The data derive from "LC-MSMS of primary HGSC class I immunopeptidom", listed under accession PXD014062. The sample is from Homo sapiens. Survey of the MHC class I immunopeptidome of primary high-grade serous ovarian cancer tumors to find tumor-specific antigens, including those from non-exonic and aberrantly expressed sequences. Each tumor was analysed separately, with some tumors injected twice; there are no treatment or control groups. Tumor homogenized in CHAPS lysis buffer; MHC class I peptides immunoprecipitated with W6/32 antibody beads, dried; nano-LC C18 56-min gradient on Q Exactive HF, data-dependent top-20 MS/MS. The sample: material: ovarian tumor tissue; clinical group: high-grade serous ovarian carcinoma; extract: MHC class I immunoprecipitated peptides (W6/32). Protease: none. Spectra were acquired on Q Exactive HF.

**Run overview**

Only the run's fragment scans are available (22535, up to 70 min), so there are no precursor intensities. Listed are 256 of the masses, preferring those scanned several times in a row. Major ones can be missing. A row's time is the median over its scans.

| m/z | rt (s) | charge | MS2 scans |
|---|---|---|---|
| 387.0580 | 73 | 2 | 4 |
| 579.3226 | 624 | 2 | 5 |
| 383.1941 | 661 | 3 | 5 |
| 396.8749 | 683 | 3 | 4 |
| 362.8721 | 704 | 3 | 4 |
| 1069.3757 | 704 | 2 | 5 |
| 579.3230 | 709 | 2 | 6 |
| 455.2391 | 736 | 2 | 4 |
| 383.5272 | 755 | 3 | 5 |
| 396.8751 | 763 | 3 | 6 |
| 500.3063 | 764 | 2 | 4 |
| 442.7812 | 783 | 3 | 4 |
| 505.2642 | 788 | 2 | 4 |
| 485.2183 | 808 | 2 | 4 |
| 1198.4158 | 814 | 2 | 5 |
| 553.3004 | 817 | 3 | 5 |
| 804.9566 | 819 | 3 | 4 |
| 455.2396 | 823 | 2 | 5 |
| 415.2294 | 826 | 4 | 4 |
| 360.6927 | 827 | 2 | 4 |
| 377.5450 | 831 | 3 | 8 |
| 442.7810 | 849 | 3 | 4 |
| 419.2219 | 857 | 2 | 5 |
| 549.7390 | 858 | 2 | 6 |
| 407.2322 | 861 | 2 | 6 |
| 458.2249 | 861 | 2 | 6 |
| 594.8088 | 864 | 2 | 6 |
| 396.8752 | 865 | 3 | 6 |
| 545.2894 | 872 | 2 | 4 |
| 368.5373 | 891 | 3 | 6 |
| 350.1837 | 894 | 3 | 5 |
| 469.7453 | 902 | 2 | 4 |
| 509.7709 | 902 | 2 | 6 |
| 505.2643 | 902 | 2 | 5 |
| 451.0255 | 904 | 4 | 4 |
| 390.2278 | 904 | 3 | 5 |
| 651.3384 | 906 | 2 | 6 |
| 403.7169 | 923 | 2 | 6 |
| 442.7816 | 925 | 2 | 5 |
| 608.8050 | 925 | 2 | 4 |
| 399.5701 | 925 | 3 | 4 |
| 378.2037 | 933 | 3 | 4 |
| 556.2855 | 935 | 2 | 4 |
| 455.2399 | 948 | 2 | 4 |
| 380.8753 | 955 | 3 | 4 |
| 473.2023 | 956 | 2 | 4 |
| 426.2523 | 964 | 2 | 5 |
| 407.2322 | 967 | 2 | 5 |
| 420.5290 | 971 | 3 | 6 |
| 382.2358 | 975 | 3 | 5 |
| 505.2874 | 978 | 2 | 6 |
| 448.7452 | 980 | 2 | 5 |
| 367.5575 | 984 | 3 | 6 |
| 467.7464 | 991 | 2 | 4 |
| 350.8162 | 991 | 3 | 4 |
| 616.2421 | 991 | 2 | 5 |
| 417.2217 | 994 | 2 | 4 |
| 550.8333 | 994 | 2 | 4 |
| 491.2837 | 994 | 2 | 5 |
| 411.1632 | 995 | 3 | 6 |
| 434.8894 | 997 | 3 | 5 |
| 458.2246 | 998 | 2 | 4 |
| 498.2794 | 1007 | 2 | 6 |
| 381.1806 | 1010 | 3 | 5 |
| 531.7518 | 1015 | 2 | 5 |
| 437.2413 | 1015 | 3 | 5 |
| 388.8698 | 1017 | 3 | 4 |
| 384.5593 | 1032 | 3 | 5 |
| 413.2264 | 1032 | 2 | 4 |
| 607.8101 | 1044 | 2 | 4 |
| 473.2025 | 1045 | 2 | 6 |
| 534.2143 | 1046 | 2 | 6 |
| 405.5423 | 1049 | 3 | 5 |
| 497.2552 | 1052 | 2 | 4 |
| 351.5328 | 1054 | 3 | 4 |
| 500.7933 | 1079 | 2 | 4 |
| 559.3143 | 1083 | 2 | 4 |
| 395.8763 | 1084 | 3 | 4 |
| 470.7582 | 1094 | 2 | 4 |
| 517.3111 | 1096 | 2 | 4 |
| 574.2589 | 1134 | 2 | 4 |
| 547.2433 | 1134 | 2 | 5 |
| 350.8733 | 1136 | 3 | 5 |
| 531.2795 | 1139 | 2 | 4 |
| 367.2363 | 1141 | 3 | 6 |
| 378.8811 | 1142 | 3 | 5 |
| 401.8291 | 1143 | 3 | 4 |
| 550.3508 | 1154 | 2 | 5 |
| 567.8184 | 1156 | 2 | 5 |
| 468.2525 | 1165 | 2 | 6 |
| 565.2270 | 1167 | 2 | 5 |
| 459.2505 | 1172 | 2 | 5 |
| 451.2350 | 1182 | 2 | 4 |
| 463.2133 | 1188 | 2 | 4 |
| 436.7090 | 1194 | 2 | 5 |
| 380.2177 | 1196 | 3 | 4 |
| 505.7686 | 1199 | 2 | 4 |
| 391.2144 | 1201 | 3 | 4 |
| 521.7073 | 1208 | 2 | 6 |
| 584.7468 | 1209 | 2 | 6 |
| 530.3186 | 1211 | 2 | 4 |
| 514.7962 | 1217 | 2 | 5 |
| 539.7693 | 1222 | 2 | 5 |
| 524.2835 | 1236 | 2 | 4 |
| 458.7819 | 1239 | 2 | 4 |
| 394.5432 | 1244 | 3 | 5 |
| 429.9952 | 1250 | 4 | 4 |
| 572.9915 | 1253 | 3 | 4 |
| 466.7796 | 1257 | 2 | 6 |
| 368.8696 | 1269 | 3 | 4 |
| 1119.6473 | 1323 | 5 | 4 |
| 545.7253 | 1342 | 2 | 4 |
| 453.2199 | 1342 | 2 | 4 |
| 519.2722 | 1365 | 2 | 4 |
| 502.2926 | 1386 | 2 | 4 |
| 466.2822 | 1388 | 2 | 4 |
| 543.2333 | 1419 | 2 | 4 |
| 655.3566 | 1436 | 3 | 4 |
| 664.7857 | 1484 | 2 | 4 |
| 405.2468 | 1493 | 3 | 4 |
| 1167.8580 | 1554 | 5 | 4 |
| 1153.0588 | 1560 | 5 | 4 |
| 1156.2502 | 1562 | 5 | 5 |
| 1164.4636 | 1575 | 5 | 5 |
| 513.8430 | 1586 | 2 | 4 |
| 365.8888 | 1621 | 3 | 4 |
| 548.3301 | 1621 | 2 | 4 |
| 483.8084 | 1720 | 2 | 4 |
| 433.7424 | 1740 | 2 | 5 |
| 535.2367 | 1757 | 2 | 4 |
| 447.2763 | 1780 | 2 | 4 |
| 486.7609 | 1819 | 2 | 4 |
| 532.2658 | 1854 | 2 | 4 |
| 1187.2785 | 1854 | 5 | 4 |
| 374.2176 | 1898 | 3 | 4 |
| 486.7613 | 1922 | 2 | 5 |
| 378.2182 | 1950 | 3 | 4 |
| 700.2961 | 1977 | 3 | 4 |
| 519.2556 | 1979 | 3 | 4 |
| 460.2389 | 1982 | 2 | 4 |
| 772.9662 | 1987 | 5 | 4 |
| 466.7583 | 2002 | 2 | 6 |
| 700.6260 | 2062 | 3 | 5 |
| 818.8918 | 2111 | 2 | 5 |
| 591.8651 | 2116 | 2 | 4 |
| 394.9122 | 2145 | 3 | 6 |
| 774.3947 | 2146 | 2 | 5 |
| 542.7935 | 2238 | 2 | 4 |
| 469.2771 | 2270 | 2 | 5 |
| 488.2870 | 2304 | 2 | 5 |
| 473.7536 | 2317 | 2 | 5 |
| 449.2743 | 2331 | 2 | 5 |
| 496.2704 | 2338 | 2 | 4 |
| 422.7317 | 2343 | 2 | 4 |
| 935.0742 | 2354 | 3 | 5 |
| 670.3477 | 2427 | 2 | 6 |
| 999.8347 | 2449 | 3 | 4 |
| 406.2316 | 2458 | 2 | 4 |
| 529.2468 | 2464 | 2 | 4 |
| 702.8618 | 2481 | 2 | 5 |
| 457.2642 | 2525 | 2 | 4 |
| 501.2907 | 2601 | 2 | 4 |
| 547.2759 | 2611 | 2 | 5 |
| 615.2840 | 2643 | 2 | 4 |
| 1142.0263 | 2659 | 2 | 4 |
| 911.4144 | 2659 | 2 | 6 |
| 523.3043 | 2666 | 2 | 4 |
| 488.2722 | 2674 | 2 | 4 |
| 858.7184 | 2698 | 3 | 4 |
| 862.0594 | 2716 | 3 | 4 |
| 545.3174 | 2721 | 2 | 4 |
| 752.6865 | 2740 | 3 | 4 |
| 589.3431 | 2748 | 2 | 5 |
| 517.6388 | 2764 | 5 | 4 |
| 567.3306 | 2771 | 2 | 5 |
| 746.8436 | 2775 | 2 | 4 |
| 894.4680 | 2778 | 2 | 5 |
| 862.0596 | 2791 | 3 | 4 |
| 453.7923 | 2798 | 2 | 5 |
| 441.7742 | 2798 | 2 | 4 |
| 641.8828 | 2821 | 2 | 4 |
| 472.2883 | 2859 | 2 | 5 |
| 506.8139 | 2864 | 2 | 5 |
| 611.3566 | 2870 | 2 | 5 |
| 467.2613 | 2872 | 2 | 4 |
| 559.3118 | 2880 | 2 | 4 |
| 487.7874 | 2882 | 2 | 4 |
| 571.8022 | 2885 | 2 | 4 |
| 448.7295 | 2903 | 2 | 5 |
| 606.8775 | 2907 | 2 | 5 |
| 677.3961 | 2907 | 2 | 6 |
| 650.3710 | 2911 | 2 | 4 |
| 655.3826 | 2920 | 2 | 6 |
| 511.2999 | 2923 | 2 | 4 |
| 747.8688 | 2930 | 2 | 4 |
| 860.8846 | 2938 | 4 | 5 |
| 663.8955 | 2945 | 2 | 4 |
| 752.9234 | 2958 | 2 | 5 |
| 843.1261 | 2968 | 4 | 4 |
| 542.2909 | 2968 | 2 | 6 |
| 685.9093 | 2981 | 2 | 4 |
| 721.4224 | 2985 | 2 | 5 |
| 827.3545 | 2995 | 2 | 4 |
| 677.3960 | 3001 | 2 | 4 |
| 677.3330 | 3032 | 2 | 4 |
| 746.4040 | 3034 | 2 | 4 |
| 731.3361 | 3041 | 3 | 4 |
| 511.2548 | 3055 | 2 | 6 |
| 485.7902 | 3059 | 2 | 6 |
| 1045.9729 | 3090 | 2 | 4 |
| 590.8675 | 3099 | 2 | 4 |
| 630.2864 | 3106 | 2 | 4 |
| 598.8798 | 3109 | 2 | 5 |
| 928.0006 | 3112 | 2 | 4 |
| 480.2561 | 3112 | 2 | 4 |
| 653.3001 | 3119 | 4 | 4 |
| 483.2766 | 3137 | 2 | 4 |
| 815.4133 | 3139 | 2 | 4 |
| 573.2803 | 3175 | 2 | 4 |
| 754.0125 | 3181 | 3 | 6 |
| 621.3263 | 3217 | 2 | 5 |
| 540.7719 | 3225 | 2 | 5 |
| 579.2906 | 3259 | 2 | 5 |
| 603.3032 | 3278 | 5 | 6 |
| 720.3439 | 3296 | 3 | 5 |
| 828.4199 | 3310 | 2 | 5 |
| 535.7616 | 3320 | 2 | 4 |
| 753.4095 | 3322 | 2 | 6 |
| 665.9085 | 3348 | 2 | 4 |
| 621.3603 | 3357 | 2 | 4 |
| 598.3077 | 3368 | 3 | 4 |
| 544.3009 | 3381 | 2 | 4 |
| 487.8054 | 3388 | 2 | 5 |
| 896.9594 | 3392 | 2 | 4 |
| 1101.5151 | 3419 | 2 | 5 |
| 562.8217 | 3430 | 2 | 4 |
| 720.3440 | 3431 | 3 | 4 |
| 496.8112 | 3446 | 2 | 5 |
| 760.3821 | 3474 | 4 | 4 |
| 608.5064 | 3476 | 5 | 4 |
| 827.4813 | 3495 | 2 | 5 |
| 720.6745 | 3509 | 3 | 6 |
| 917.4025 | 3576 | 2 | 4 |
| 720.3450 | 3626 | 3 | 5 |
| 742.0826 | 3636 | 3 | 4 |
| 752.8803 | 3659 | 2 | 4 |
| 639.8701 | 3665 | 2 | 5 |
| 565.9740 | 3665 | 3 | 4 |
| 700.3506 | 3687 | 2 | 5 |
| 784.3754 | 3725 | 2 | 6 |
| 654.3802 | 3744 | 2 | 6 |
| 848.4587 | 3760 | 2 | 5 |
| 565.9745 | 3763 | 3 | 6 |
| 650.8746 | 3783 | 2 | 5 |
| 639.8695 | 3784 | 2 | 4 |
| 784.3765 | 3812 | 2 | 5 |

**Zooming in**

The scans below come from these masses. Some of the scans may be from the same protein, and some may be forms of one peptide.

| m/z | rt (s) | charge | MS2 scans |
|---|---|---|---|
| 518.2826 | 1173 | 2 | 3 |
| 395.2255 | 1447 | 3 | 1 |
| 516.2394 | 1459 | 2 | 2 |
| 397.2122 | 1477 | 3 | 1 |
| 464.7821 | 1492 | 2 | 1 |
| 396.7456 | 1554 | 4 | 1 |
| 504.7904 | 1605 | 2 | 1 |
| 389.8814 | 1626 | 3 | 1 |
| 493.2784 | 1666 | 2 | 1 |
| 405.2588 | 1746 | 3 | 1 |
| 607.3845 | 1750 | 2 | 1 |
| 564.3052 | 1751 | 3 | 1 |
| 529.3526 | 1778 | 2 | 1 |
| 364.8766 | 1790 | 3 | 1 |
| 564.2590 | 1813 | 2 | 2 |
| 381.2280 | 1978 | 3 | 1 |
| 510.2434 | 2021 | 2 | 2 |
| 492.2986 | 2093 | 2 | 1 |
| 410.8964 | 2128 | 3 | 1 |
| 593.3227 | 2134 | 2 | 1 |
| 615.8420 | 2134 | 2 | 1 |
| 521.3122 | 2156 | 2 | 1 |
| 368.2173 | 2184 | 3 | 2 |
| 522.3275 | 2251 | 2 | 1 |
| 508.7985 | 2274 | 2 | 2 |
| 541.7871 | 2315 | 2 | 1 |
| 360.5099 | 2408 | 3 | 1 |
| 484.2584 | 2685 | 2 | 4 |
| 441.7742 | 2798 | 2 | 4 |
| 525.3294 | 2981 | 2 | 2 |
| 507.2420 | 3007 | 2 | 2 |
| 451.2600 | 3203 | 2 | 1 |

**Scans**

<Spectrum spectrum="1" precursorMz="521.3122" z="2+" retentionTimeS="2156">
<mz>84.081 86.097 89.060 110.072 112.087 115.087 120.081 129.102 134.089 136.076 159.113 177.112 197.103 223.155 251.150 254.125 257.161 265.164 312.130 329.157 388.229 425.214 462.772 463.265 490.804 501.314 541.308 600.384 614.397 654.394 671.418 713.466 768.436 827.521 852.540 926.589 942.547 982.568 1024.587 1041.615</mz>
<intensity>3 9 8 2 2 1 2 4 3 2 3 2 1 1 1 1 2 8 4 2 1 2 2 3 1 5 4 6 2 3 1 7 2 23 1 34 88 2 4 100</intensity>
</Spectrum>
Peptide candidates:
- DGRLVINRV: 99%
From: EARP and GARP complex-interacting protein 1 (EIPR1, Q53HC9)
Marked peaks: 1041.615 (precursor+); 926.589 (y8+); 86.097 (imm L/I); 713.466 (y6+); 600.384 (y5+); 501.314 (y4+); 312.130 (b3-NH3+); 541.308 (b5+); 654.394 (b6+); 768.436 (b7+); 462.772 (b8++); 112.087 (imm R-NH3); 425.214 (b4-NH3+); 257.161 (y2-NH3+); 329.157 (b3+); 388.229 (y3+); 852.540 (y7-NH3+)

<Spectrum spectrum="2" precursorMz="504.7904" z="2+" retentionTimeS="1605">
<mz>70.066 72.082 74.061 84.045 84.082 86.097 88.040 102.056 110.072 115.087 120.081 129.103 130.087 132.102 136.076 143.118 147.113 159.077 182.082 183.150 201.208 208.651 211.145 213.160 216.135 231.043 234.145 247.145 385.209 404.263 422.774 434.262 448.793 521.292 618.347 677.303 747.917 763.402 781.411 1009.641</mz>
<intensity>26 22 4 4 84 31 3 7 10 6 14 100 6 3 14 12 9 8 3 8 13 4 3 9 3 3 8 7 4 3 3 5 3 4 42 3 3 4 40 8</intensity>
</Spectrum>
Peptide candidates:
- KVYPSSLSK: 99%
From: Cullin-associated NEDD8-dissociated protein 1 (CAND1, Q86VP6)
Marked peaks: 129.103 (y1-H2O+); 84.082 (imm K-NH3); 618.347 (y6+); 781.411 (y7+); 86.097 (imm L/I); 70.066 (imm P); 72.082 (imm V); 136.076 (imm Y); 147.113 (y1+); 234.145 (y2+); 130.087 (y1-NH3+); 434.262 (y4+); 763.402 (y7-H2O+); 521.292 (y5+); 385.209 (PSSL internal); 216.135 (y2-H2O+); 211.145 (b2-NH3+)

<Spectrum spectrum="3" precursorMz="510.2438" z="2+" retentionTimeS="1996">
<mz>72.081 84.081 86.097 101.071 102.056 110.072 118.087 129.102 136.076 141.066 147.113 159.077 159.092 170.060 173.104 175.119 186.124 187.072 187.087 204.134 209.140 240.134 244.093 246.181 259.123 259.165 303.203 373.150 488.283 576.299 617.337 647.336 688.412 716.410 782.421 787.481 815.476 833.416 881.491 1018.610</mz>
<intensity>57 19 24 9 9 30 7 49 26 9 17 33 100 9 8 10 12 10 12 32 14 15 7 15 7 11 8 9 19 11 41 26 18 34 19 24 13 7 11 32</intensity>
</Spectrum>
Peptide candidates:
- DAWASDQKV: 99%
From: VPS35 endosomal protein-sorting factor-like (VPS35L, Q7Z3J2)
Marked peaks: 159.092 (imm W); 72.081 (imm V); 159.077 (a2+); 647.336 (y6+); 84.081 (imm K-NH3); 246.181 (y2+); 576.299 (y5+); 187.072 (b2+); 101.071 (imm Q); 373.150 (b3+); 118.087 (y1+); 833.416 (y7+)

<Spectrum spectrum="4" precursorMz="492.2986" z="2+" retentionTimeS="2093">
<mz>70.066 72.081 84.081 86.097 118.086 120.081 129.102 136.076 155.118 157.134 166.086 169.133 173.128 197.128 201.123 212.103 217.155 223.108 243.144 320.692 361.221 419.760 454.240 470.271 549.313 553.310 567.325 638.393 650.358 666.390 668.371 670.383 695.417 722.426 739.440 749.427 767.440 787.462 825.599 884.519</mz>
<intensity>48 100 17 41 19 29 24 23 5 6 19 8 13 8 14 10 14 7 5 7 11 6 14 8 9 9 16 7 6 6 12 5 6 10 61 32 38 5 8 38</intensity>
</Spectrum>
Peptide candidates:
- VPNNKITVV: 99%
From: L-lactate dehydrogenase B chain (LDHB, P07195)
Marked peaks: 72.081 (imm V); 739.440 (a7+); 70.066 (imm P); 86.097 (imm L/I); 884.519 (y8+); 767.440 (b7+); 749.427 (b7-H2O+); 118.086 (y1+); 84.081 (imm K-NH3); 567.325 (PNNKI internal); 217.155 (y2+); 201.123 (TV internal); 454.240 (PNNK internal); 173.128 (TV-CO internal); 668.371 (PNNKIT internal); 212.103 (PN internal); 553.310 (b5+); 169.133 (a2+); 197.128 (b2+); 470.271 (NNKI internal); 638.393 (a6+); 666.390 (b6+); 787.462 (y7+); 243.144 (NK internal)

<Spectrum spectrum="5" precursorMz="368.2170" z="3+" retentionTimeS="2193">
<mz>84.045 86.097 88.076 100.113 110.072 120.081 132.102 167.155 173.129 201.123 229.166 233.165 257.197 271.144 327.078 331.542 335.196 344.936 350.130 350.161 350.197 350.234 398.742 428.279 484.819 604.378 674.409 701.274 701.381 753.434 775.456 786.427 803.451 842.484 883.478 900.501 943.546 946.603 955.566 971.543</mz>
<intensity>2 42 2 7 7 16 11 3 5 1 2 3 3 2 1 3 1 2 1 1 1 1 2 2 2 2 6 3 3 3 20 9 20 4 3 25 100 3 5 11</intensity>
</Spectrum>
Peptide candidates:
- FLRTREPAL: 95%
From: EP300-interacting inhibitor of differentiation 1 (EID1, Q9Y6B2)
Marked peaks: 943.546 (a8+); 86.097 (imm L/I); 900.501 (b7+); 775.456 (a6+); 803.451 (b6+); 120.081 (imm F); 971.543 (b8+); 132.102 (y1+); 786.427 (b6-NH3+); 674.409 (b5+); 955.566 (y8+); 842.484 (y7+); 233.165 (a2+); 883.478 (b7-NH3+); 84.045 (imm E-H2O)

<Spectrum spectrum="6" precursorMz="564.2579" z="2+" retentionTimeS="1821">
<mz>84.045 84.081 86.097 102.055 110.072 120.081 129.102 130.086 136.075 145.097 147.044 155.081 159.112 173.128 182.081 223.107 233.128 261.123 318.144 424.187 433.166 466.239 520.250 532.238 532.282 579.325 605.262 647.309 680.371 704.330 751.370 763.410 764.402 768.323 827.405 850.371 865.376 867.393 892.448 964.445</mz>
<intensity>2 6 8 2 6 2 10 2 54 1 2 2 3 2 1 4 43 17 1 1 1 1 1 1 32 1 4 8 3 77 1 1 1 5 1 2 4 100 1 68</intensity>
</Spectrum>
Peptide candidates:
- YPYGDGNRSV: 99%
From: BAG family molecular chaperone regulator 4 (BAG4, O95429)
Marked peaks: 867.393 (y8+); 704.330 (y7+); 964.445 (y9+); 136.075 (imm Y); 233.128 (a2+); 532.282 (y5+); 261.123 (b2+); 647.309 (y6+); 850.371 (y8-NH3+); 318.144 (PYG internal); 424.187 (b3+)

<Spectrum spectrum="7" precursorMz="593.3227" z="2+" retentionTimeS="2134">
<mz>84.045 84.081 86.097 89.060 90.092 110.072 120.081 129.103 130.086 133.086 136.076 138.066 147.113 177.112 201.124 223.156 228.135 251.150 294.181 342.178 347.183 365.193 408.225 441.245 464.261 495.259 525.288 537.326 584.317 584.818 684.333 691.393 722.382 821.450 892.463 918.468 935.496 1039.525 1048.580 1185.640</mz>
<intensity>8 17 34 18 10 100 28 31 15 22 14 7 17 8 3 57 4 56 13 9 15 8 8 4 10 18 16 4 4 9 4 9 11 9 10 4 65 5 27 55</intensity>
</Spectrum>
Peptide candidates:
- HLNVQVSNFK: 99%
From: Protein LYRIC (MTDH, Q86UE4)
Marked peaks: 110.072 (imm H); 935.496 (y8+); 223.156 (a2+); 251.150 (b2+); 1185.640 (precursor+); 86.097 (imm L/I); 129.103 (y1-H2O+); 120.081 (imm F); 1048.580 (y9+); 495.259 (y4+); 147.113 (y1+); 84.081 (imm K-NH3); 130.086 (y1-NH3+); 347.183 (b3-H2O+); 294.181 (y2+); 722.382 (y6+); 892.463 (b8+); 464.261 (b4+); 821.450 (y7+); 342.178 (NVQ internal); 691.393 (b6+); 408.225 (y3+); 365.193 (b3+); 84.045 (imm Q-NH3); 1039.525 (b9+); 228.135 (LN internal); 584.317 (precursor-H2O++); 918.468 (y8-NH3+); 441.245 (NVQV internal)

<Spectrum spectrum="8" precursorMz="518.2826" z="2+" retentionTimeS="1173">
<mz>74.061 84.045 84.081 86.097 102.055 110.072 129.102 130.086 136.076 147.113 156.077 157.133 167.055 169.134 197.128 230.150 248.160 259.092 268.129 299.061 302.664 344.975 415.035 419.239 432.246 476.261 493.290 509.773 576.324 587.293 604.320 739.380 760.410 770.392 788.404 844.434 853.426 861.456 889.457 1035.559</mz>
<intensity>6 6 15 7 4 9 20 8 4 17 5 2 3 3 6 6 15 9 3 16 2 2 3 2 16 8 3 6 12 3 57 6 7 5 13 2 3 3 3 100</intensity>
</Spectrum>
Peptide candidates:
- RVYGQPSTK: 99%
From: E3 ubiquitin-protein ligase TRIM8 (TRIM8, Q9BZR9)
Marked peaks: 1035.559 (precursor+); 604.320 (b5+); 129.102 (y1-H2O+); 147.113 (y1+); 432.246 (y4+); 84.081 (imm K-NH3); 248.160 (y2+); 788.404 (b7+); 576.324 (a5+); 130.086 (y1-NH3+); 476.261 (b4+); 760.410 (a7+); 84.045 (imm Q-NH3); 509.773 (precursor-NH3++); 74.061 (imm T); 230.150 (y2-H2O+); 770.392 (b7-H2O+); 136.076 (imm Y); 889.457 (b8+); 587.293 (b5-NH3+); 861.456 (a8+); 419.239 (b3+); 302.664 (b5++)

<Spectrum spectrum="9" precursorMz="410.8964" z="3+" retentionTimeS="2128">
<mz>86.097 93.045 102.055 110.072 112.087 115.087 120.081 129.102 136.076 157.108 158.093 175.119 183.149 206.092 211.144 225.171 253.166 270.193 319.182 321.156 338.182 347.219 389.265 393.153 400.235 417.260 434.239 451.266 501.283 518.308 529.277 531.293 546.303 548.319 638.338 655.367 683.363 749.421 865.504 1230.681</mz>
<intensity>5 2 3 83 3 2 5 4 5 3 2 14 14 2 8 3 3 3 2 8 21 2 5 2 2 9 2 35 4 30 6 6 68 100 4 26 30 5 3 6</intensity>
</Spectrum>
Peptide candidates:
- RLFEHPLYR: 99%
From: Extracellular serine/threonine protein kinase FAM20C (FAM20C, Q8IXL6)
Marked peaks: 548.319 (y4+); 110.072 (imm H); 546.303 (b4+); 451.266 (y3+); 683.363 (b5+); 518.308 (a4+); 655.367 (a5+); 338.182 (y2+); 183.149 (PL-CO internal); 175.119 (y1+); 417.260 (b3+); 211.144 (PL internal); 321.156 (y2-NH3+); 531.293 (y4-NH3+); 1230.681 (precursor+); 529.277 (b4-NH3+); 136.076 (imm Y); 389.265 (a3+); 86.097 (imm L/I); 120.081 (imm F); 102.055 (imm E); 112.087 (imm R-NH3); 157.108 (y1-H2O+); 270.193 (b2+); 253.166 (b2-NH3+); 158.093 (y1-NH3+); 434.239 (y3-NH3+); 400.235 (b3-NH3+)

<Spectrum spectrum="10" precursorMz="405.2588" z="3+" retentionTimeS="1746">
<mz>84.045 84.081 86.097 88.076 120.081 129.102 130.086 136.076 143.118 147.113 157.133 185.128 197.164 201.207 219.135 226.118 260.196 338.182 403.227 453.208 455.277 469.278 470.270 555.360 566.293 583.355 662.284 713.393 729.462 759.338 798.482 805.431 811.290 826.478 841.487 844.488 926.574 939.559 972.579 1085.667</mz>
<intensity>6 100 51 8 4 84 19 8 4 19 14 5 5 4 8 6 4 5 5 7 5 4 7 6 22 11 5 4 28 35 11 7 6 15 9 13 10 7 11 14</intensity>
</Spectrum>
Peptide candidates:
- KLKDAREILK: 99%
From: Deoxynucleoside triphosphate triphosphohydrolase SAMHD1 (SAMHD1, Q9Y3Z3)
Marked peaks: 84.081 (imm K-NH3); 129.102 (y1-H2O+); 86.097 (imm L/I); 729.462 (y6+); 147.113 (y1+); 130.086 (y1-NH3+); 826.478 (y7-H2O+); 1085.667 (y9+); 844.488 (y7+); 972.579 (y8+); 841.487 (b7+); 470.270 (AREI internal); 84.045 (imm E-H2O); 469.278 (b8-NH3++); 260.196 (y2+)

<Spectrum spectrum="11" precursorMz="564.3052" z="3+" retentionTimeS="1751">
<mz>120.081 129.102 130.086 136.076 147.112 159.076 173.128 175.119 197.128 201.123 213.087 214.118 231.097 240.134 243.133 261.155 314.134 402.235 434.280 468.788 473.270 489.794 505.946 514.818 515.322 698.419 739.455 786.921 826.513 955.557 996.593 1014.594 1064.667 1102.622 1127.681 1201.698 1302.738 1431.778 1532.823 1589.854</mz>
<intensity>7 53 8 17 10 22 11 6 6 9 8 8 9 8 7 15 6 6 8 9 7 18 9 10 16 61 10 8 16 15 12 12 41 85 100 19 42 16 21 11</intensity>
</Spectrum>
Peptide candidates:
- TGTETVFEKPKAGPTK: 99%
From: Musculoskeletal embryonic nuclear protein 1 (MUSTN1, Q8IVN3)
Marked peaks: 1102.622 (y10+); 698.419 (y7+); 129.102 (y1-H2O+); 1302.738 (y12+); 159.076 (b2+); 1532.823 (y14+); 1201.698 (y11+); 1431.778 (y13+); 826.513 (y8+); 955.557 (y9+); 1589.854 (y15+); 173.128 (TV-CO internal); 147.112 (y1+); 201.123 (TV internal); 231.097 (TE internal); 786.921 (y15-NH3++); 130.086 (y1-NH3+); 213.087 (TE-H2O internal); 473.270 (y5+); 120.081 (imm F); 402.235 (y4+)

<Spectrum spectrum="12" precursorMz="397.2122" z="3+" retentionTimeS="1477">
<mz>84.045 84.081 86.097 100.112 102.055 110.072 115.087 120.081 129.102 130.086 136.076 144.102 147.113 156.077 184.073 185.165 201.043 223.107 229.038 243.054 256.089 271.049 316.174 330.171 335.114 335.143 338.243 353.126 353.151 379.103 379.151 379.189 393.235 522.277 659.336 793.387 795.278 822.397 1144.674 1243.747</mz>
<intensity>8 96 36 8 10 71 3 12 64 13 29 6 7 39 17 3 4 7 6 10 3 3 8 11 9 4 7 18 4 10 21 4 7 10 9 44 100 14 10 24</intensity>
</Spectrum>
Peptide candidates:
- RVHEHYLVH: 99%
From: Quinone oxidoreductase-like protein 1 (CRYZL1, O95825)
Marked peaks: 110.072 (imm H); 156.077 (y1+); 86.097 (imm L/I); 136.076 (imm Y); 822.397 (b6+); 330.171 (b5++); 102.055 (imm E); 522.277 (b4+); 659.336 (b5+); 84.045 (imm E-H2O); 393.235 (b3+)

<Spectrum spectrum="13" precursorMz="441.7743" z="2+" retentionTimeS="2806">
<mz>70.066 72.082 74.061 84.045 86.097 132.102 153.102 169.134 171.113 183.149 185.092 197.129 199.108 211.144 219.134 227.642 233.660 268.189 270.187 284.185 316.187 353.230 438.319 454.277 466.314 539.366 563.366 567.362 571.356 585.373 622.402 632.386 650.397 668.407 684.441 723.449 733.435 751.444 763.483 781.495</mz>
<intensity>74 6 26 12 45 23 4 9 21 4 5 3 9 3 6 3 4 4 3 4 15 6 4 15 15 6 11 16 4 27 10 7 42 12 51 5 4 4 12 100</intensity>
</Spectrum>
Peptide candidates:
- TPVRLPSI: 99%
From: Interferon regulatory factor 1 (IRF1, P10914)
Marked peaks: 781.495 (y7+); 70.066 (imm P); 684.441 (y6+); 86.097 (imm L/I); 650.397 (PVRLPS internal); 585.373 (y5+); 74.061 (a1+); 132.102 (y1+); 171.113 (a2+); 567.362 (b5+); 316.187 (y3+); 466.314 (PVRL internal); 454.277 (b4+); 763.483 (y7-H2O+); 563.366 (PVRLP internal); 199.108 (b2+); 169.134 (PV-CO internal); 353.230 (PVR internal); 539.366 (a5+); 72.082 (imm V); 219.134 (y2+); 723.449 (a7+); 185.092 (PS internal); 733.435 (b7-H2O+); 284.185 (b5++); 183.149 (LP-CO internal); 751.444 (b7+); 227.642 (b4++); 211.144 (LP internal); 197.129 (PV internal)

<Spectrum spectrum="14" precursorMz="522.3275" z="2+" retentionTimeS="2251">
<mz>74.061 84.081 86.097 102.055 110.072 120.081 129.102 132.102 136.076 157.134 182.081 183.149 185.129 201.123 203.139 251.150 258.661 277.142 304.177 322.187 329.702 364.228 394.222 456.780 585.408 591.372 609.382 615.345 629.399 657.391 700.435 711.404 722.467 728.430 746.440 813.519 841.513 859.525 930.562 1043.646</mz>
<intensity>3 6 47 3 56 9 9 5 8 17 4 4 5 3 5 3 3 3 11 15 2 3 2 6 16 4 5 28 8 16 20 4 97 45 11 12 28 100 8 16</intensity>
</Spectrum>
Peptide candidates:
- ALHHRILAL: 99%
From: Ran-binding protein 3 (RANBP3, Q9H6Z4)
Marked peaks: 859.525 (y7+); 722.467 (y6+); 110.072 (imm H); 86.097 (imm L/I); 728.430 (b6+); 615.345 (b5+); 841.513 (b7+); 700.435 (a6+); 157.134 (a2+); 585.408 (y5+); 1043.646 (precursor+); 322.187 (b3+); 813.519 (a7+); 304.177 (b3-H2O+); 456.780 (b8++); 132.102 (y1+); 203.139 (y2+); 185.129 (b2+); 711.404 (b6-NH3+); 251.150 (LH internal)

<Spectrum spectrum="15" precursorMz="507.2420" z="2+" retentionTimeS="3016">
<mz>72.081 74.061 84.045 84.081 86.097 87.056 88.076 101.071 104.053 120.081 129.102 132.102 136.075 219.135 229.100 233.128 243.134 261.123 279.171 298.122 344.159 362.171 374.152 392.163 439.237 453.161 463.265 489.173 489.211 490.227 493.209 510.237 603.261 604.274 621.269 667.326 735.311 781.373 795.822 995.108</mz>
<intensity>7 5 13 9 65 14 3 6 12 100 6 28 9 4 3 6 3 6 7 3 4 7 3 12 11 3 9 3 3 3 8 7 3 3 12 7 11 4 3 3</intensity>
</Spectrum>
Peptide candidates:
- MPYTQNFI: 98%
From: Aryl hydrocarbon receptor (AHR, P35869)
Marked peaks: 120.081 (imm F); 86.097 (imm L/I); 132.102 (y1+); 87.056 (imm N); 84.045 (imm Q-NH3); 621.269 (b5+); 392.163 (b3+); 104.053 (imm M); 735.311 (b6+); 136.075 (imm Y); 493.209 (b4+); 362.171 (PYT internal); 279.171 (y2+); 261.123 (PY internal); 233.128 (PY-CO internal); 101.071 (imm Q); 74.061 (imm T); 344.159 (PYT-H2O internal); 490.227 (PYTQ internal); 229.100 (b2+); 604.274 (PYTQN internal); 603.261 (b5-H2O+); 374.152 (b3-H2O+)

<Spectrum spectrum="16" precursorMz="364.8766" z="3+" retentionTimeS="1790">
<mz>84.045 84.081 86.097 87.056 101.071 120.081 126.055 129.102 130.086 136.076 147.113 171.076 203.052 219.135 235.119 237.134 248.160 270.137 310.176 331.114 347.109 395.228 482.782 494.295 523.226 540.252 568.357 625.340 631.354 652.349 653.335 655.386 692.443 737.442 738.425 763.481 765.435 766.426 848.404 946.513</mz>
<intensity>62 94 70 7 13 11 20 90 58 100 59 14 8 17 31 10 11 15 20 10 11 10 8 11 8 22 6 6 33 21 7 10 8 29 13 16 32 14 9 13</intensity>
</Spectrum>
Peptide candidates:
- QSNARLLYK: 99%
From: Aryl hydrocarbon receptor (AHR, P35869)
Marked peaks: 136.076 (imm Y); 84.081 (imm K-NH3); 129.102 (y1-H2O+); 86.097 (imm L/I); 84.045 (imm Q-NH3); 147.113 (y1+); 130.086 (y1-NH3+); 765.435 (b7-H2O+); 540.252 (b5-NH3+); 652.349 (b6-H2O+); 310.176 (y2+); 763.481 (y6+); 270.137 (b5-H2O++); 766.426 (b7-NH3+); 101.071 (a1+); 946.513 (b8+); 482.782 (y8++); 692.443 (y5+); 87.056 (imm N); 653.335 (b6-NH3+)

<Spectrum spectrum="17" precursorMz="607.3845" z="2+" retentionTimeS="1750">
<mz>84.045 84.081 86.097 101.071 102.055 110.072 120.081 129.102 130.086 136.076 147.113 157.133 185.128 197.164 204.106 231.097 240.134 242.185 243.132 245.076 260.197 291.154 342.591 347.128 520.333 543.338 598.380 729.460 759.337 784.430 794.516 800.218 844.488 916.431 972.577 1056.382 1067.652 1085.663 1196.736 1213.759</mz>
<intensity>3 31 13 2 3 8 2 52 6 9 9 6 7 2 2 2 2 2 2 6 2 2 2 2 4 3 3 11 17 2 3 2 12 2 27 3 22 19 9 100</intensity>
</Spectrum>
Same neutral mass as scan 10, in a different charge state and at about the same time. The peaks in common include scan 10's y1+, y2+, y6+, y7+, y8+ and y9+.
Peptide candidates:
- KLKDAREILK: 99%
From: Deoxynucleoside triphosphate triphosphohydrolase SAMHD1 (SAMHD1, Q9Y3Z3)
Marked peaks: 1213.759 (precursor+); 129.102 (y1-H2O+); 84.081 (imm K-NH3); 972.577 (y8+); 1067.652 (b9+); 1085.663 (y9+); 86.097 (imm L/I); 844.488 (y7+); 729.460 (y6+); 147.113 (y1+); 130.086 (y1-NH3+); 102.055 (imm E); 84.045 (imm E-H2O); 598.380 (precursor-H2O++); 543.338 (y9++); 260.197 (y2+); 242.185 (b2+)

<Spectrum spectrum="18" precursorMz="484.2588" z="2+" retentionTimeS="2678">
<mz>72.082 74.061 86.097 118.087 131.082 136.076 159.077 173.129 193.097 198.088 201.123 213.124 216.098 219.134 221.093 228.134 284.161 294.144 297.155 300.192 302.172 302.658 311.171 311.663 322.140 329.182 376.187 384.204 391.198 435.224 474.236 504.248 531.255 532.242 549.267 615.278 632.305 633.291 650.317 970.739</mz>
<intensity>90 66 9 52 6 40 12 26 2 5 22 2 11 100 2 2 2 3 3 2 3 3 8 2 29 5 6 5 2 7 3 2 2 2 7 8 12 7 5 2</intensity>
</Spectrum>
Peptide candidates:
- TGYLNTVTV: 99%
From: Small ribosomal subunit protein RACK1 (RACK1, P63244)
Marked peaks: 219.134 (y2+); 72.082 (imm V); 74.061 (a1+); 118.087 (y1+); 136.076 (imm Y); 322.140 (b3+); 201.123 (y2-H2O+); 159.077 (b2+); 632.305 (b6-H2O+); 216.098 (NT internal); 86.097 (imm L/I); 311.171 (LNT-H2O internal); 435.224 (b4+); 549.267 (b5+); 633.291 (b6-NH3+); 131.082 (a2+); 329.182 (LNT internal); 650.317 (b6+); 198.088 (NT-H2O internal); 294.144 (a3+); 302.172 (TVT internal); 300.192 (y3-H2O+); 228.134 (LN internal); 193.097 (GY-CO internal); 532.242 (b5-NH3+); 391.198 (YLN internal); 221.093 (GY internal); 531.255 (b5-H2O+); 284.161 (TVT-H2O internal)

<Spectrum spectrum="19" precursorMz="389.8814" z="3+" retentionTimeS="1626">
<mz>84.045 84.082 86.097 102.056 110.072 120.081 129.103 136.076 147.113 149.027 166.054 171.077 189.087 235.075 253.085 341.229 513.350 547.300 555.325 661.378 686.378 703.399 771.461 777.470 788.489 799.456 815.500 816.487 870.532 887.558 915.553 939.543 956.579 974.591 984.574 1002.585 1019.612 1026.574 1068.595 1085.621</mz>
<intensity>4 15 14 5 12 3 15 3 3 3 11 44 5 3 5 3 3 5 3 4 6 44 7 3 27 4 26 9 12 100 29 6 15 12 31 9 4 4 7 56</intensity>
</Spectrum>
Peptide candidates:
- RFKDRIVSM(ox): 99%
From: Cohesin subunit SA-1 (STAG1, Q8WVM7) (or a close relative)
Marked peaks: 887.558 (a7+); 703.399 (b5+); 984.574 (b8-H2O+); 915.553 (b7+); 788.489 (a6+); 84.082 (imm K-NH3); 86.097 (imm L/I); 974.591 (a8+); 166.054 (y1+); 1002.585 (b8+); 816.487 (b6+); 686.378 (b5-NH3+); 189.087 (y2-CH4SO+); 253.085 (y2+); 547.300 (b4+); 102.056 (y1-CH4SO+); 799.456 (b6-NH3+); 235.075 (y2-H2O+); 120.081 (imm F)

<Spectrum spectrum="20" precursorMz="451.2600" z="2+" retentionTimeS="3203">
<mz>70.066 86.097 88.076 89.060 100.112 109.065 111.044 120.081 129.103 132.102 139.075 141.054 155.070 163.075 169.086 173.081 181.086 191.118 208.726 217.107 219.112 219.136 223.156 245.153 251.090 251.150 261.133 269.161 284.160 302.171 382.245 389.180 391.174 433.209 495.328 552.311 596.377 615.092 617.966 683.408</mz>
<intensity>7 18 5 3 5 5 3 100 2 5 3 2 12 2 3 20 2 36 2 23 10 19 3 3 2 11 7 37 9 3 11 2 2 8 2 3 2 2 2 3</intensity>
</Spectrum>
Peptide candidates:
- FASTILHL: 99%
From: Dolichyl-diphosphooligosaccharide--protein glycosyltransferase subunit DAD1 (DAD1, P61803)
Marked peaks: 120.081 (imm F); 269.161 (y2+); 191.118 (a2+); 86.097 (imm L/I); 382.245 (y3+); 251.150 (y2-H2O+); 219.112 (b2+); 284.160 (STI-H2O internal); 132.102 (y1+); 302.171 (STI internal); 683.408 (y6+); 596.377 (y5+); 495.328 (y4+); 389.180 (b4-H2O+)

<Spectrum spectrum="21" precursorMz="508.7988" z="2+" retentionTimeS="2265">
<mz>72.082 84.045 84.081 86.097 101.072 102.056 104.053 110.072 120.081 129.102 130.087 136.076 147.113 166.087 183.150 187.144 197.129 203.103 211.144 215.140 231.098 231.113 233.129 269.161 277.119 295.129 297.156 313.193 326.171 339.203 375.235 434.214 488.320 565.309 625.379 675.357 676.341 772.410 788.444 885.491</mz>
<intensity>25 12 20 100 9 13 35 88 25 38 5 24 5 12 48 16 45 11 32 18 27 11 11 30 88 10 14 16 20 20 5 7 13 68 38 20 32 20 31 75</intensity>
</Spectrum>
Peptide candidates:
- LPIQPAQHI: 99%
From: Nuclear factor erythroid 2-related factor 2 (NFE2L2, Q16236)
Marked peaks: 86.097 (imm L/I); 110.072 (imm H); 885.491 (b8+); 565.309 (y5+); 183.150 (a2+); 676.341 (y6-NH3+); 211.144 (b2+); 269.161 (y2+); 339.203 (PIQ internal); 297.156 (QPA internal); 84.045 (imm Q-NH3); 101.072 (imm Q); 434.214 (PAQH internal)

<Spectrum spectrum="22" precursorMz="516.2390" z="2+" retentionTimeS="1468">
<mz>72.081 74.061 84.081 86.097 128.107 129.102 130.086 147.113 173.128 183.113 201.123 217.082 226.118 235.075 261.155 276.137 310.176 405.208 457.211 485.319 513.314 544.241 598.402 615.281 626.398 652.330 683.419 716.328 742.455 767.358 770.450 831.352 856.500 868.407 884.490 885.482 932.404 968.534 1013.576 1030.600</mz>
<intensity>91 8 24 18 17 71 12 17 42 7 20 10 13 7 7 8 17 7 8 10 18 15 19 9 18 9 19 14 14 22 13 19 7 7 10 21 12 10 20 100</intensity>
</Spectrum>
Peptide candidates:
- VTDTASM(ox)KY: 99%
From: Phospholipase B-like 1 (PLBD1, Q6P4A8)
Marked peaks: 72.081 (imm V); 173.128 (a2+); 84.081 (imm K-NH3); 767.358 (y7-CH4SO+); 201.123 (b2+); 831.352 (y7+); 310.176 (y2+); 544.241 (y4+); 716.328 (y6+); 932.404 (y8+); 615.281 (y5+); 652.330 (y6-CH4SO+); 74.061 (imm T); 457.211 (y3+); 868.407 (y8-CH4SO+); 183.113 (b2-H2O+)
Another precursor seems to contribute: RVGTVIGSNK, charge 2, m/z 515.80; its peaks: 147.113 (y1+); 261.155 (y2+); 405.208 (y4+); 513.314 (b5+); 626.398 (b6+); 683.419 (b7+); 770.450 (b8+); 884.490 (b9+)

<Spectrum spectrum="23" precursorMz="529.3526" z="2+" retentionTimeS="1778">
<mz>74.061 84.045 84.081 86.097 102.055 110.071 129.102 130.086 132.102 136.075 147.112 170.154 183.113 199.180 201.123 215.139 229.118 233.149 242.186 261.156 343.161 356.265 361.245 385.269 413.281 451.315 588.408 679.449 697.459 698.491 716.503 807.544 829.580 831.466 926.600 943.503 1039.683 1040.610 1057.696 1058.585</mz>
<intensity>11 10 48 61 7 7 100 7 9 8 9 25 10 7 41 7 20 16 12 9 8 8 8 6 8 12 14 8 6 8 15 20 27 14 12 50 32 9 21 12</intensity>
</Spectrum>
Peptide candidates:
- EVLKKVKTL: 99%
From: Protein phosphatase 1 regulatory subunit 7 (PPP1R7, Q15435)
Marked peaks: 86.097 (imm L/I); 84.081 (imm K-NH3); 201.123 (a2+); 829.580 (y7+); 1057.696 (precursor+); 807.544 (b7-H2O+); 229.118 (b2+); 233.149 (y2+); 716.503 (y6+); 588.408 (y5+); 926.600 (b8+); 74.061 (imm T); 84.045 (imm E-H2O); 132.102 (y1+); 679.449 (b6-H2O+); 361.245 (y3+); 356.265 (KKV internal); 698.491 (y6-H2O+); 413.281 (b7++); 215.139 (y2-H2O+); 102.055 (a1+); 697.459 (b6+)

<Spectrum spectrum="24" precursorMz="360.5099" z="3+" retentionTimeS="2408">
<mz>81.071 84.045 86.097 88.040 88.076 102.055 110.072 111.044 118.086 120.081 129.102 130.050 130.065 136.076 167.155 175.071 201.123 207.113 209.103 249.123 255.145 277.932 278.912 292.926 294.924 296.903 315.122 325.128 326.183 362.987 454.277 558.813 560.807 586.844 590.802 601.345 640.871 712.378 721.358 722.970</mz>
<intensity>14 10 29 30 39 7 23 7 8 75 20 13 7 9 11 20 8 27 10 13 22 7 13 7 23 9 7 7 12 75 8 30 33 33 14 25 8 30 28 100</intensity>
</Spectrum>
Peptide candidates:
- DSFEFKAHV: 99%
From: Structural maintenance of chromosomes flexible hinge domain-containing protein 1 (SMCHD1, A6NHR9)
Marked peaks: 120.081 (imm F); 712.378 (y6-H2O+); 88.040 (a1+); 601.345 (y5+); 110.072 (imm H); 255.145 (y2+); 175.071 (a2+); 326.183 (y3+); 84.045 (imm E-H2O); 454.277 (y4+); 118.086 (y1+); 102.055 (imm E)

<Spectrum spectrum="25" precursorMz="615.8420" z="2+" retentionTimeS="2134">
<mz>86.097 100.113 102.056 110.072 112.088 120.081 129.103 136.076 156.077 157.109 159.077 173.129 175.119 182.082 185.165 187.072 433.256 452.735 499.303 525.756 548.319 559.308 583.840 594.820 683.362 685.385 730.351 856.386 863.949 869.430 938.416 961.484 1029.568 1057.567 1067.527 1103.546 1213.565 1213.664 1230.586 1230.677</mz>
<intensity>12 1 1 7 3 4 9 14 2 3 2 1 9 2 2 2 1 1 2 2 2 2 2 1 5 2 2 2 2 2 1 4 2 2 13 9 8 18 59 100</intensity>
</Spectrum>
Same neutral mass as scan 9, in a different charge state and at about the same time. Shared peaks include that scan's b5+, y1+ and y4+.
Peptide candidates:
- RLFEHPLYR: 98%
From: Extracellular serine/threonine protein kinase FAM20C (FAM20C, Q8IXL6)
Marked peaks: 1230.677 (precursor+); 136.076 (imm Y); 86.097 (imm L/I); 175.119 (y1+); 110.072 (imm H); 683.362 (b5+); 120.081 (imm F); 961.484 (y7+); 157.109 (y1-H2O+); 112.088 (imm R-NH3); 685.385 (y5+); 548.319 (y4+); 102.056 (imm E); 433.256 (y3-H2O+)

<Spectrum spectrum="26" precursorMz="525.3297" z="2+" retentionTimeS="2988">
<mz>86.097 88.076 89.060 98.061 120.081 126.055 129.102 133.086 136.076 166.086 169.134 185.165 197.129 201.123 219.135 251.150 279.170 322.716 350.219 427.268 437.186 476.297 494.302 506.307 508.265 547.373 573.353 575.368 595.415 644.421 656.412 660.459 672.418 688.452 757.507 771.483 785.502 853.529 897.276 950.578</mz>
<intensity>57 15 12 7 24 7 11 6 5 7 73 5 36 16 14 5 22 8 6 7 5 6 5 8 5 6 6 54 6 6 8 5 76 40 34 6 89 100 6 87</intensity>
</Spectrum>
Peptide candidates:
- VPPKLHVLF: 99%
From: Platelet-activating factor acetylhydrolase (PLA2G7, Q13093)
Marked peaks: 853.529 (y7+); 950.578 (y8+); 672.418 (b6+); 169.134 (a2+); 86.097 (imm L/I); 575.368 (PKLHV internal); 688.452 (PKLHVL internal); 197.129 (b2+); 120.081 (imm F); 279.170 (y2+); 166.086 (y1+); 427.268 (y7++); 771.483 (b7+); 573.353 (PPKLH internal); 644.421 (a6+); 350.219 (LHV internal); 476.297 (PKLH internal); 251.150 (LH internal)

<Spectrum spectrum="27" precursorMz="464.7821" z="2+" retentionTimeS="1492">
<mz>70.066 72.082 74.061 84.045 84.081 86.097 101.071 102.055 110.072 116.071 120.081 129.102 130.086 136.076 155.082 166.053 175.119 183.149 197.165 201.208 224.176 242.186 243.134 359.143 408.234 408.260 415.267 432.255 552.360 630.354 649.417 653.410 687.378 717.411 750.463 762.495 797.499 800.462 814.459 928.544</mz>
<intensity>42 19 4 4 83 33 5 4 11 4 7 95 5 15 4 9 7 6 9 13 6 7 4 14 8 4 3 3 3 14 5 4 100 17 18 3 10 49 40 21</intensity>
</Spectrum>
Peptide candidates:
- KLGPTVASR: 98%
From: WD repeat-containing protein 81 (WDR81, Q562E7)
Marked peaks: 687.378 (y7+); 84.081 (imm K-NH3); 800.462 (y8+); 70.066 (imm P); 86.097 (imm L/I); 72.082 (imm V); 630.354 (y6+); 242.186 (b2+); 175.119 (y1+); 224.176 (b2-H2O+); 74.061 (imm T); 432.255 (y4+)

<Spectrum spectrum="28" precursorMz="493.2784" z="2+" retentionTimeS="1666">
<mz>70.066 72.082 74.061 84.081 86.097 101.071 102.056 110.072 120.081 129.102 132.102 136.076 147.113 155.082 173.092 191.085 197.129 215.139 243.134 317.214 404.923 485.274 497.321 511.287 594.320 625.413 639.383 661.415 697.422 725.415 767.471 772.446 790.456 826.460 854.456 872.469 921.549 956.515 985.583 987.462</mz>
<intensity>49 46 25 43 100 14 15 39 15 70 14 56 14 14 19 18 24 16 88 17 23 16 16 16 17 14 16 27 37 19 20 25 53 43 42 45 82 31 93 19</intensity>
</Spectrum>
Peptide candidates:
- M(ox)AKKHLEI: 99%
From: Heat shock protein HSP 90-beta (HSP90AB1, P08238) (or a close relative)
Marked peaks: 86.097 (imm L/I); 243.134 (y2-H2O+); 790.456 (b7-CH4SO+); 84.081 (imm K-NH3); 826.460 (a7+); 854.456 (b7+); 110.072 (imm H); 697.422 (a6+); 661.415 (b6-CH4SO+); 767.471 (y6+); 725.415 (b6+); 191.085 (a2+); 594.320 (b5-H2O+); 639.383 (y5+); 511.287 (y4+); 102.056 (imm E); 155.082 (b2-CH4SO+); 132.102 (y1+)

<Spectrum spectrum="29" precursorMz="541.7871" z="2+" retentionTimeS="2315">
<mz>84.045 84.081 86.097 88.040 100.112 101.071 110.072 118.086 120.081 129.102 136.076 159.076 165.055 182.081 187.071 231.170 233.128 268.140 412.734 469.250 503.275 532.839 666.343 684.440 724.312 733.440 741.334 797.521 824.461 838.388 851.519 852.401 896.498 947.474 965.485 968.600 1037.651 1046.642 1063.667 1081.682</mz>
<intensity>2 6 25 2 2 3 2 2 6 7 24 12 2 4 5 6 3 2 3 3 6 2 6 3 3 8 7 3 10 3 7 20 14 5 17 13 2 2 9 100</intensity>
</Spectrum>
Peptide candidates:
- DAYSRMKLV: 99%
From: Oxysterol-binding protein-related protein 5 (OSBPL5, Q9H0X9)
Marked peaks: 86.097 (imm L/I); 136.076 (imm Y); 852.401 (b7+); 965.485 (b8+); 896.498 (y7+); 159.076 (a2+); 733.440 (y6+); 84.081 (imm K-NH3); 231.170 (y2+); 503.275 (SRMK internal); 187.071 (b2+); 947.474 (b8-H2O+); 724.312 (b6+); 118.086 (y1+); 88.040 (a1+)

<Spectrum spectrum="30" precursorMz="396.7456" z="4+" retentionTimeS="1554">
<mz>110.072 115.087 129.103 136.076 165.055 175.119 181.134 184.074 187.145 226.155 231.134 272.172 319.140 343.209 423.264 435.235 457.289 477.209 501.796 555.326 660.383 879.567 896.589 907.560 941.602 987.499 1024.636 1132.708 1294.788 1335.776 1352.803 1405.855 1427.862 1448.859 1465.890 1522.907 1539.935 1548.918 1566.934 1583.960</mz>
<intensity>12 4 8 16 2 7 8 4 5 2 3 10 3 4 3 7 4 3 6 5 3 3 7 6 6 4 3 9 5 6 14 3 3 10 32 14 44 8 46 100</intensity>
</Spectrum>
Peptide candidates:
- TLRLRRQPKYPR: 90%
From: Large ribosomal subunit protein uL23 (RPL23A, P62750)
Marked peaks: 1583.960 (precursor+); 1465.890 (y11-NH3+); 136.076 (imm Y); 1352.803 (y10-NH3+); 272.172 (y2+); 1132.708 (b9-NH3+); 435.235 (y3+); 175.119 (y1+); 907.560 (b7-NH3+); 1294.788 (b10-H2O+); 187.145 (a2+); 660.383 (y5+)

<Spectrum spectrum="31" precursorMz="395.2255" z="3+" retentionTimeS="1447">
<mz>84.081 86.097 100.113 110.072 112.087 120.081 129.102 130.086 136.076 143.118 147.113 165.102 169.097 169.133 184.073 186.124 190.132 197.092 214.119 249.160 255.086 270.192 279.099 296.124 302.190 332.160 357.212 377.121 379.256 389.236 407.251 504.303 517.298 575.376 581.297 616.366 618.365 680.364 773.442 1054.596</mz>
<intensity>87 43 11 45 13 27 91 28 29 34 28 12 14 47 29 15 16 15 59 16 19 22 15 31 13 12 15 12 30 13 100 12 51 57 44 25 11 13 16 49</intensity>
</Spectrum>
Peptide candidates:
- RIHPVSTM(ox)VK: 99%
From: L-lactate dehydrogenase B chain (LDHB, P07195)
Marked peaks: 407.251 (b3+); 129.102 (y1-H2O+); 84.081 (imm K-NH3); 517.298 (y5-CH4SO+); 110.072 (imm H); 581.297 (y5+); 86.097 (imm L/I); 379.256 (a3+); 130.086 (y1-NH3+); 147.113 (y1+); 616.366 (y6-CH4SO+); 270.192 (b2+); 773.442 (b7-H2O+); 302.190 (b5++); 112.087 (imm R-NH3); 680.364 (y6+); 504.303 (b4+)

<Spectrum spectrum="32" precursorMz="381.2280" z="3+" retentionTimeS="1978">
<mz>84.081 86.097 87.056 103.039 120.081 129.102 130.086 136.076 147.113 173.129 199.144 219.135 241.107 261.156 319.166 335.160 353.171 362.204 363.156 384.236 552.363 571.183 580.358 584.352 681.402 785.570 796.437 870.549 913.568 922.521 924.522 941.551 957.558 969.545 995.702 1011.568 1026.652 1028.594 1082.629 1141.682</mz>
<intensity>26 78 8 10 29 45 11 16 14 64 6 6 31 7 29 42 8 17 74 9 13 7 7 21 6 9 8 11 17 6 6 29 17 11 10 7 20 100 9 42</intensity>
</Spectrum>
Peptide candidates:
- SILRNPVTNK: 99%
From: U2 small nuclear ribonucleoprotein A' (SNRPA1, P09661)
Marked peaks: 86.097 (imm L/I); 173.129 (a2+); 129.102 (y1-H2O+); 941.551 (y8+); 84.081 (imm K-NH3); 584.352 (b5+); 362.204 (y3+); 147.113 (y1+); 130.086 (y1-NH3+); 384.236 (LRN internal); 87.056 (imm N); 261.156 (y2+); 924.522 (y8-NH3+); 681.402 (b6+)

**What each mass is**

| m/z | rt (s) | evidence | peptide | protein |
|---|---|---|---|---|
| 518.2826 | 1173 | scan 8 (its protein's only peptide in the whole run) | RVYGQPSTK | TRIM8 (rests on one peptide) |
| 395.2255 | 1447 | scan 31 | RIHPVSTM(ox)VK | LDHB |
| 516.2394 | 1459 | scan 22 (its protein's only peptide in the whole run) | VTDTASM(ox)KY | PLBD1 (rests on one peptide) |
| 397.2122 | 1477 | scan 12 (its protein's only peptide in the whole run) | RVHEHYLVH | CRYZL1 (rests on one peptide) |
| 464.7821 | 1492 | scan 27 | KLGPTVASR | WDR81 |
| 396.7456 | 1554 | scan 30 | TLRLRRQPKYPR | RPL23A |
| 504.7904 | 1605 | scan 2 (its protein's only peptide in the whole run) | KVYPSSLSK | CAND1 (rests on one peptide) |
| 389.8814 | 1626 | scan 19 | RFKDRIVSM(ox) | STAG1 (or a close relative) |
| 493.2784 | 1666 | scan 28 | M(ox)AKKHLEI | HSP90AB1 (or a close relative) |
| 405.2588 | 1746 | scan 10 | KLKDAREILK | SAMHD1 |
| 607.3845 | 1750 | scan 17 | KLKDAREILK | SAMHD1 |
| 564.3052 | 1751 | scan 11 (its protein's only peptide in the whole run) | TGTETVFEKPKAGPTK | MUSTN1 (rests on one peptide) |
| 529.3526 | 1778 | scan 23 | EVLKKVKTL | PPP1R7 |
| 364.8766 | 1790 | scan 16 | QSNARLLYK | AHR |
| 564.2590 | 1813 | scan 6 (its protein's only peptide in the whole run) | YPYGDGNRSV | BAG4 (rests on one peptide) |
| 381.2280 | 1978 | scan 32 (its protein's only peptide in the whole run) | SILRNPVTNK | SNRPA1 (rests on one peptide) |
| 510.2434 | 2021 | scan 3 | DAWASDQKV | VPS35L |
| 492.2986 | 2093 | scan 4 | VPNNKITVV | LDHB |
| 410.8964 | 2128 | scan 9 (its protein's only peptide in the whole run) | RLFEHPLYR | FAM20C (rests on one peptide) |
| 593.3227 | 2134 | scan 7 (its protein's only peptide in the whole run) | HLNVQVSNFK | MTDH (rests on one peptide) |
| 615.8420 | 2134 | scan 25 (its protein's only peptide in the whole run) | RLFEHPLYR | FAM20C (rests on one peptide) |
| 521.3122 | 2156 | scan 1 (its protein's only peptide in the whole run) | DGRLVINRV | EIPR1 (rests on one peptide) |
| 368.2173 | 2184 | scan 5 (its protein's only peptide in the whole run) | FLRTREPAL | EID1 (rests on one peptide) |
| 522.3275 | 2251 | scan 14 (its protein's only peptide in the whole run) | ALHHRILAL | RANBP3 (rests on one peptide) |
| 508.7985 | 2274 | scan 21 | LPIQPAQHI | NFE2L2 |
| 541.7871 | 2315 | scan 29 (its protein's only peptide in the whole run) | DAYSRMKLV | OSBPL5 (rests on one peptide) |
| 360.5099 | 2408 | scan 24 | DSFEFKAHV | SMCHD1 |
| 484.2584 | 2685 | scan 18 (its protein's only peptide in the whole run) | TGYLNTVTV | RACK1 (rests on one peptide) |
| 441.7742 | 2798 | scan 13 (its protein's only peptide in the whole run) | TPVRLPSI | IRF1 (rests on one peptide) |
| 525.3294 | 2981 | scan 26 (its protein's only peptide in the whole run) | VPPKLHVLF | PLA2G7 (rests on one peptide) |
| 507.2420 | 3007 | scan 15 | MPYTQNFI | AHR |
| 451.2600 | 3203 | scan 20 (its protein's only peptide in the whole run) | FASTILHL | DAD1 (rests on one peptide) |

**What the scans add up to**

- Scans 4 and 31: 2 peptides of L-lactate dehydrogenase B chain (LDHB, P07195). These scans cover residues 19-27 and 270-279 of its 334 residues.
- Scans 15 and 16: 2 peptides of Aryl hydrocarbon receptor (AHR, P35869). These scans cover residues 364-372 and 694-701 of its 848 residues.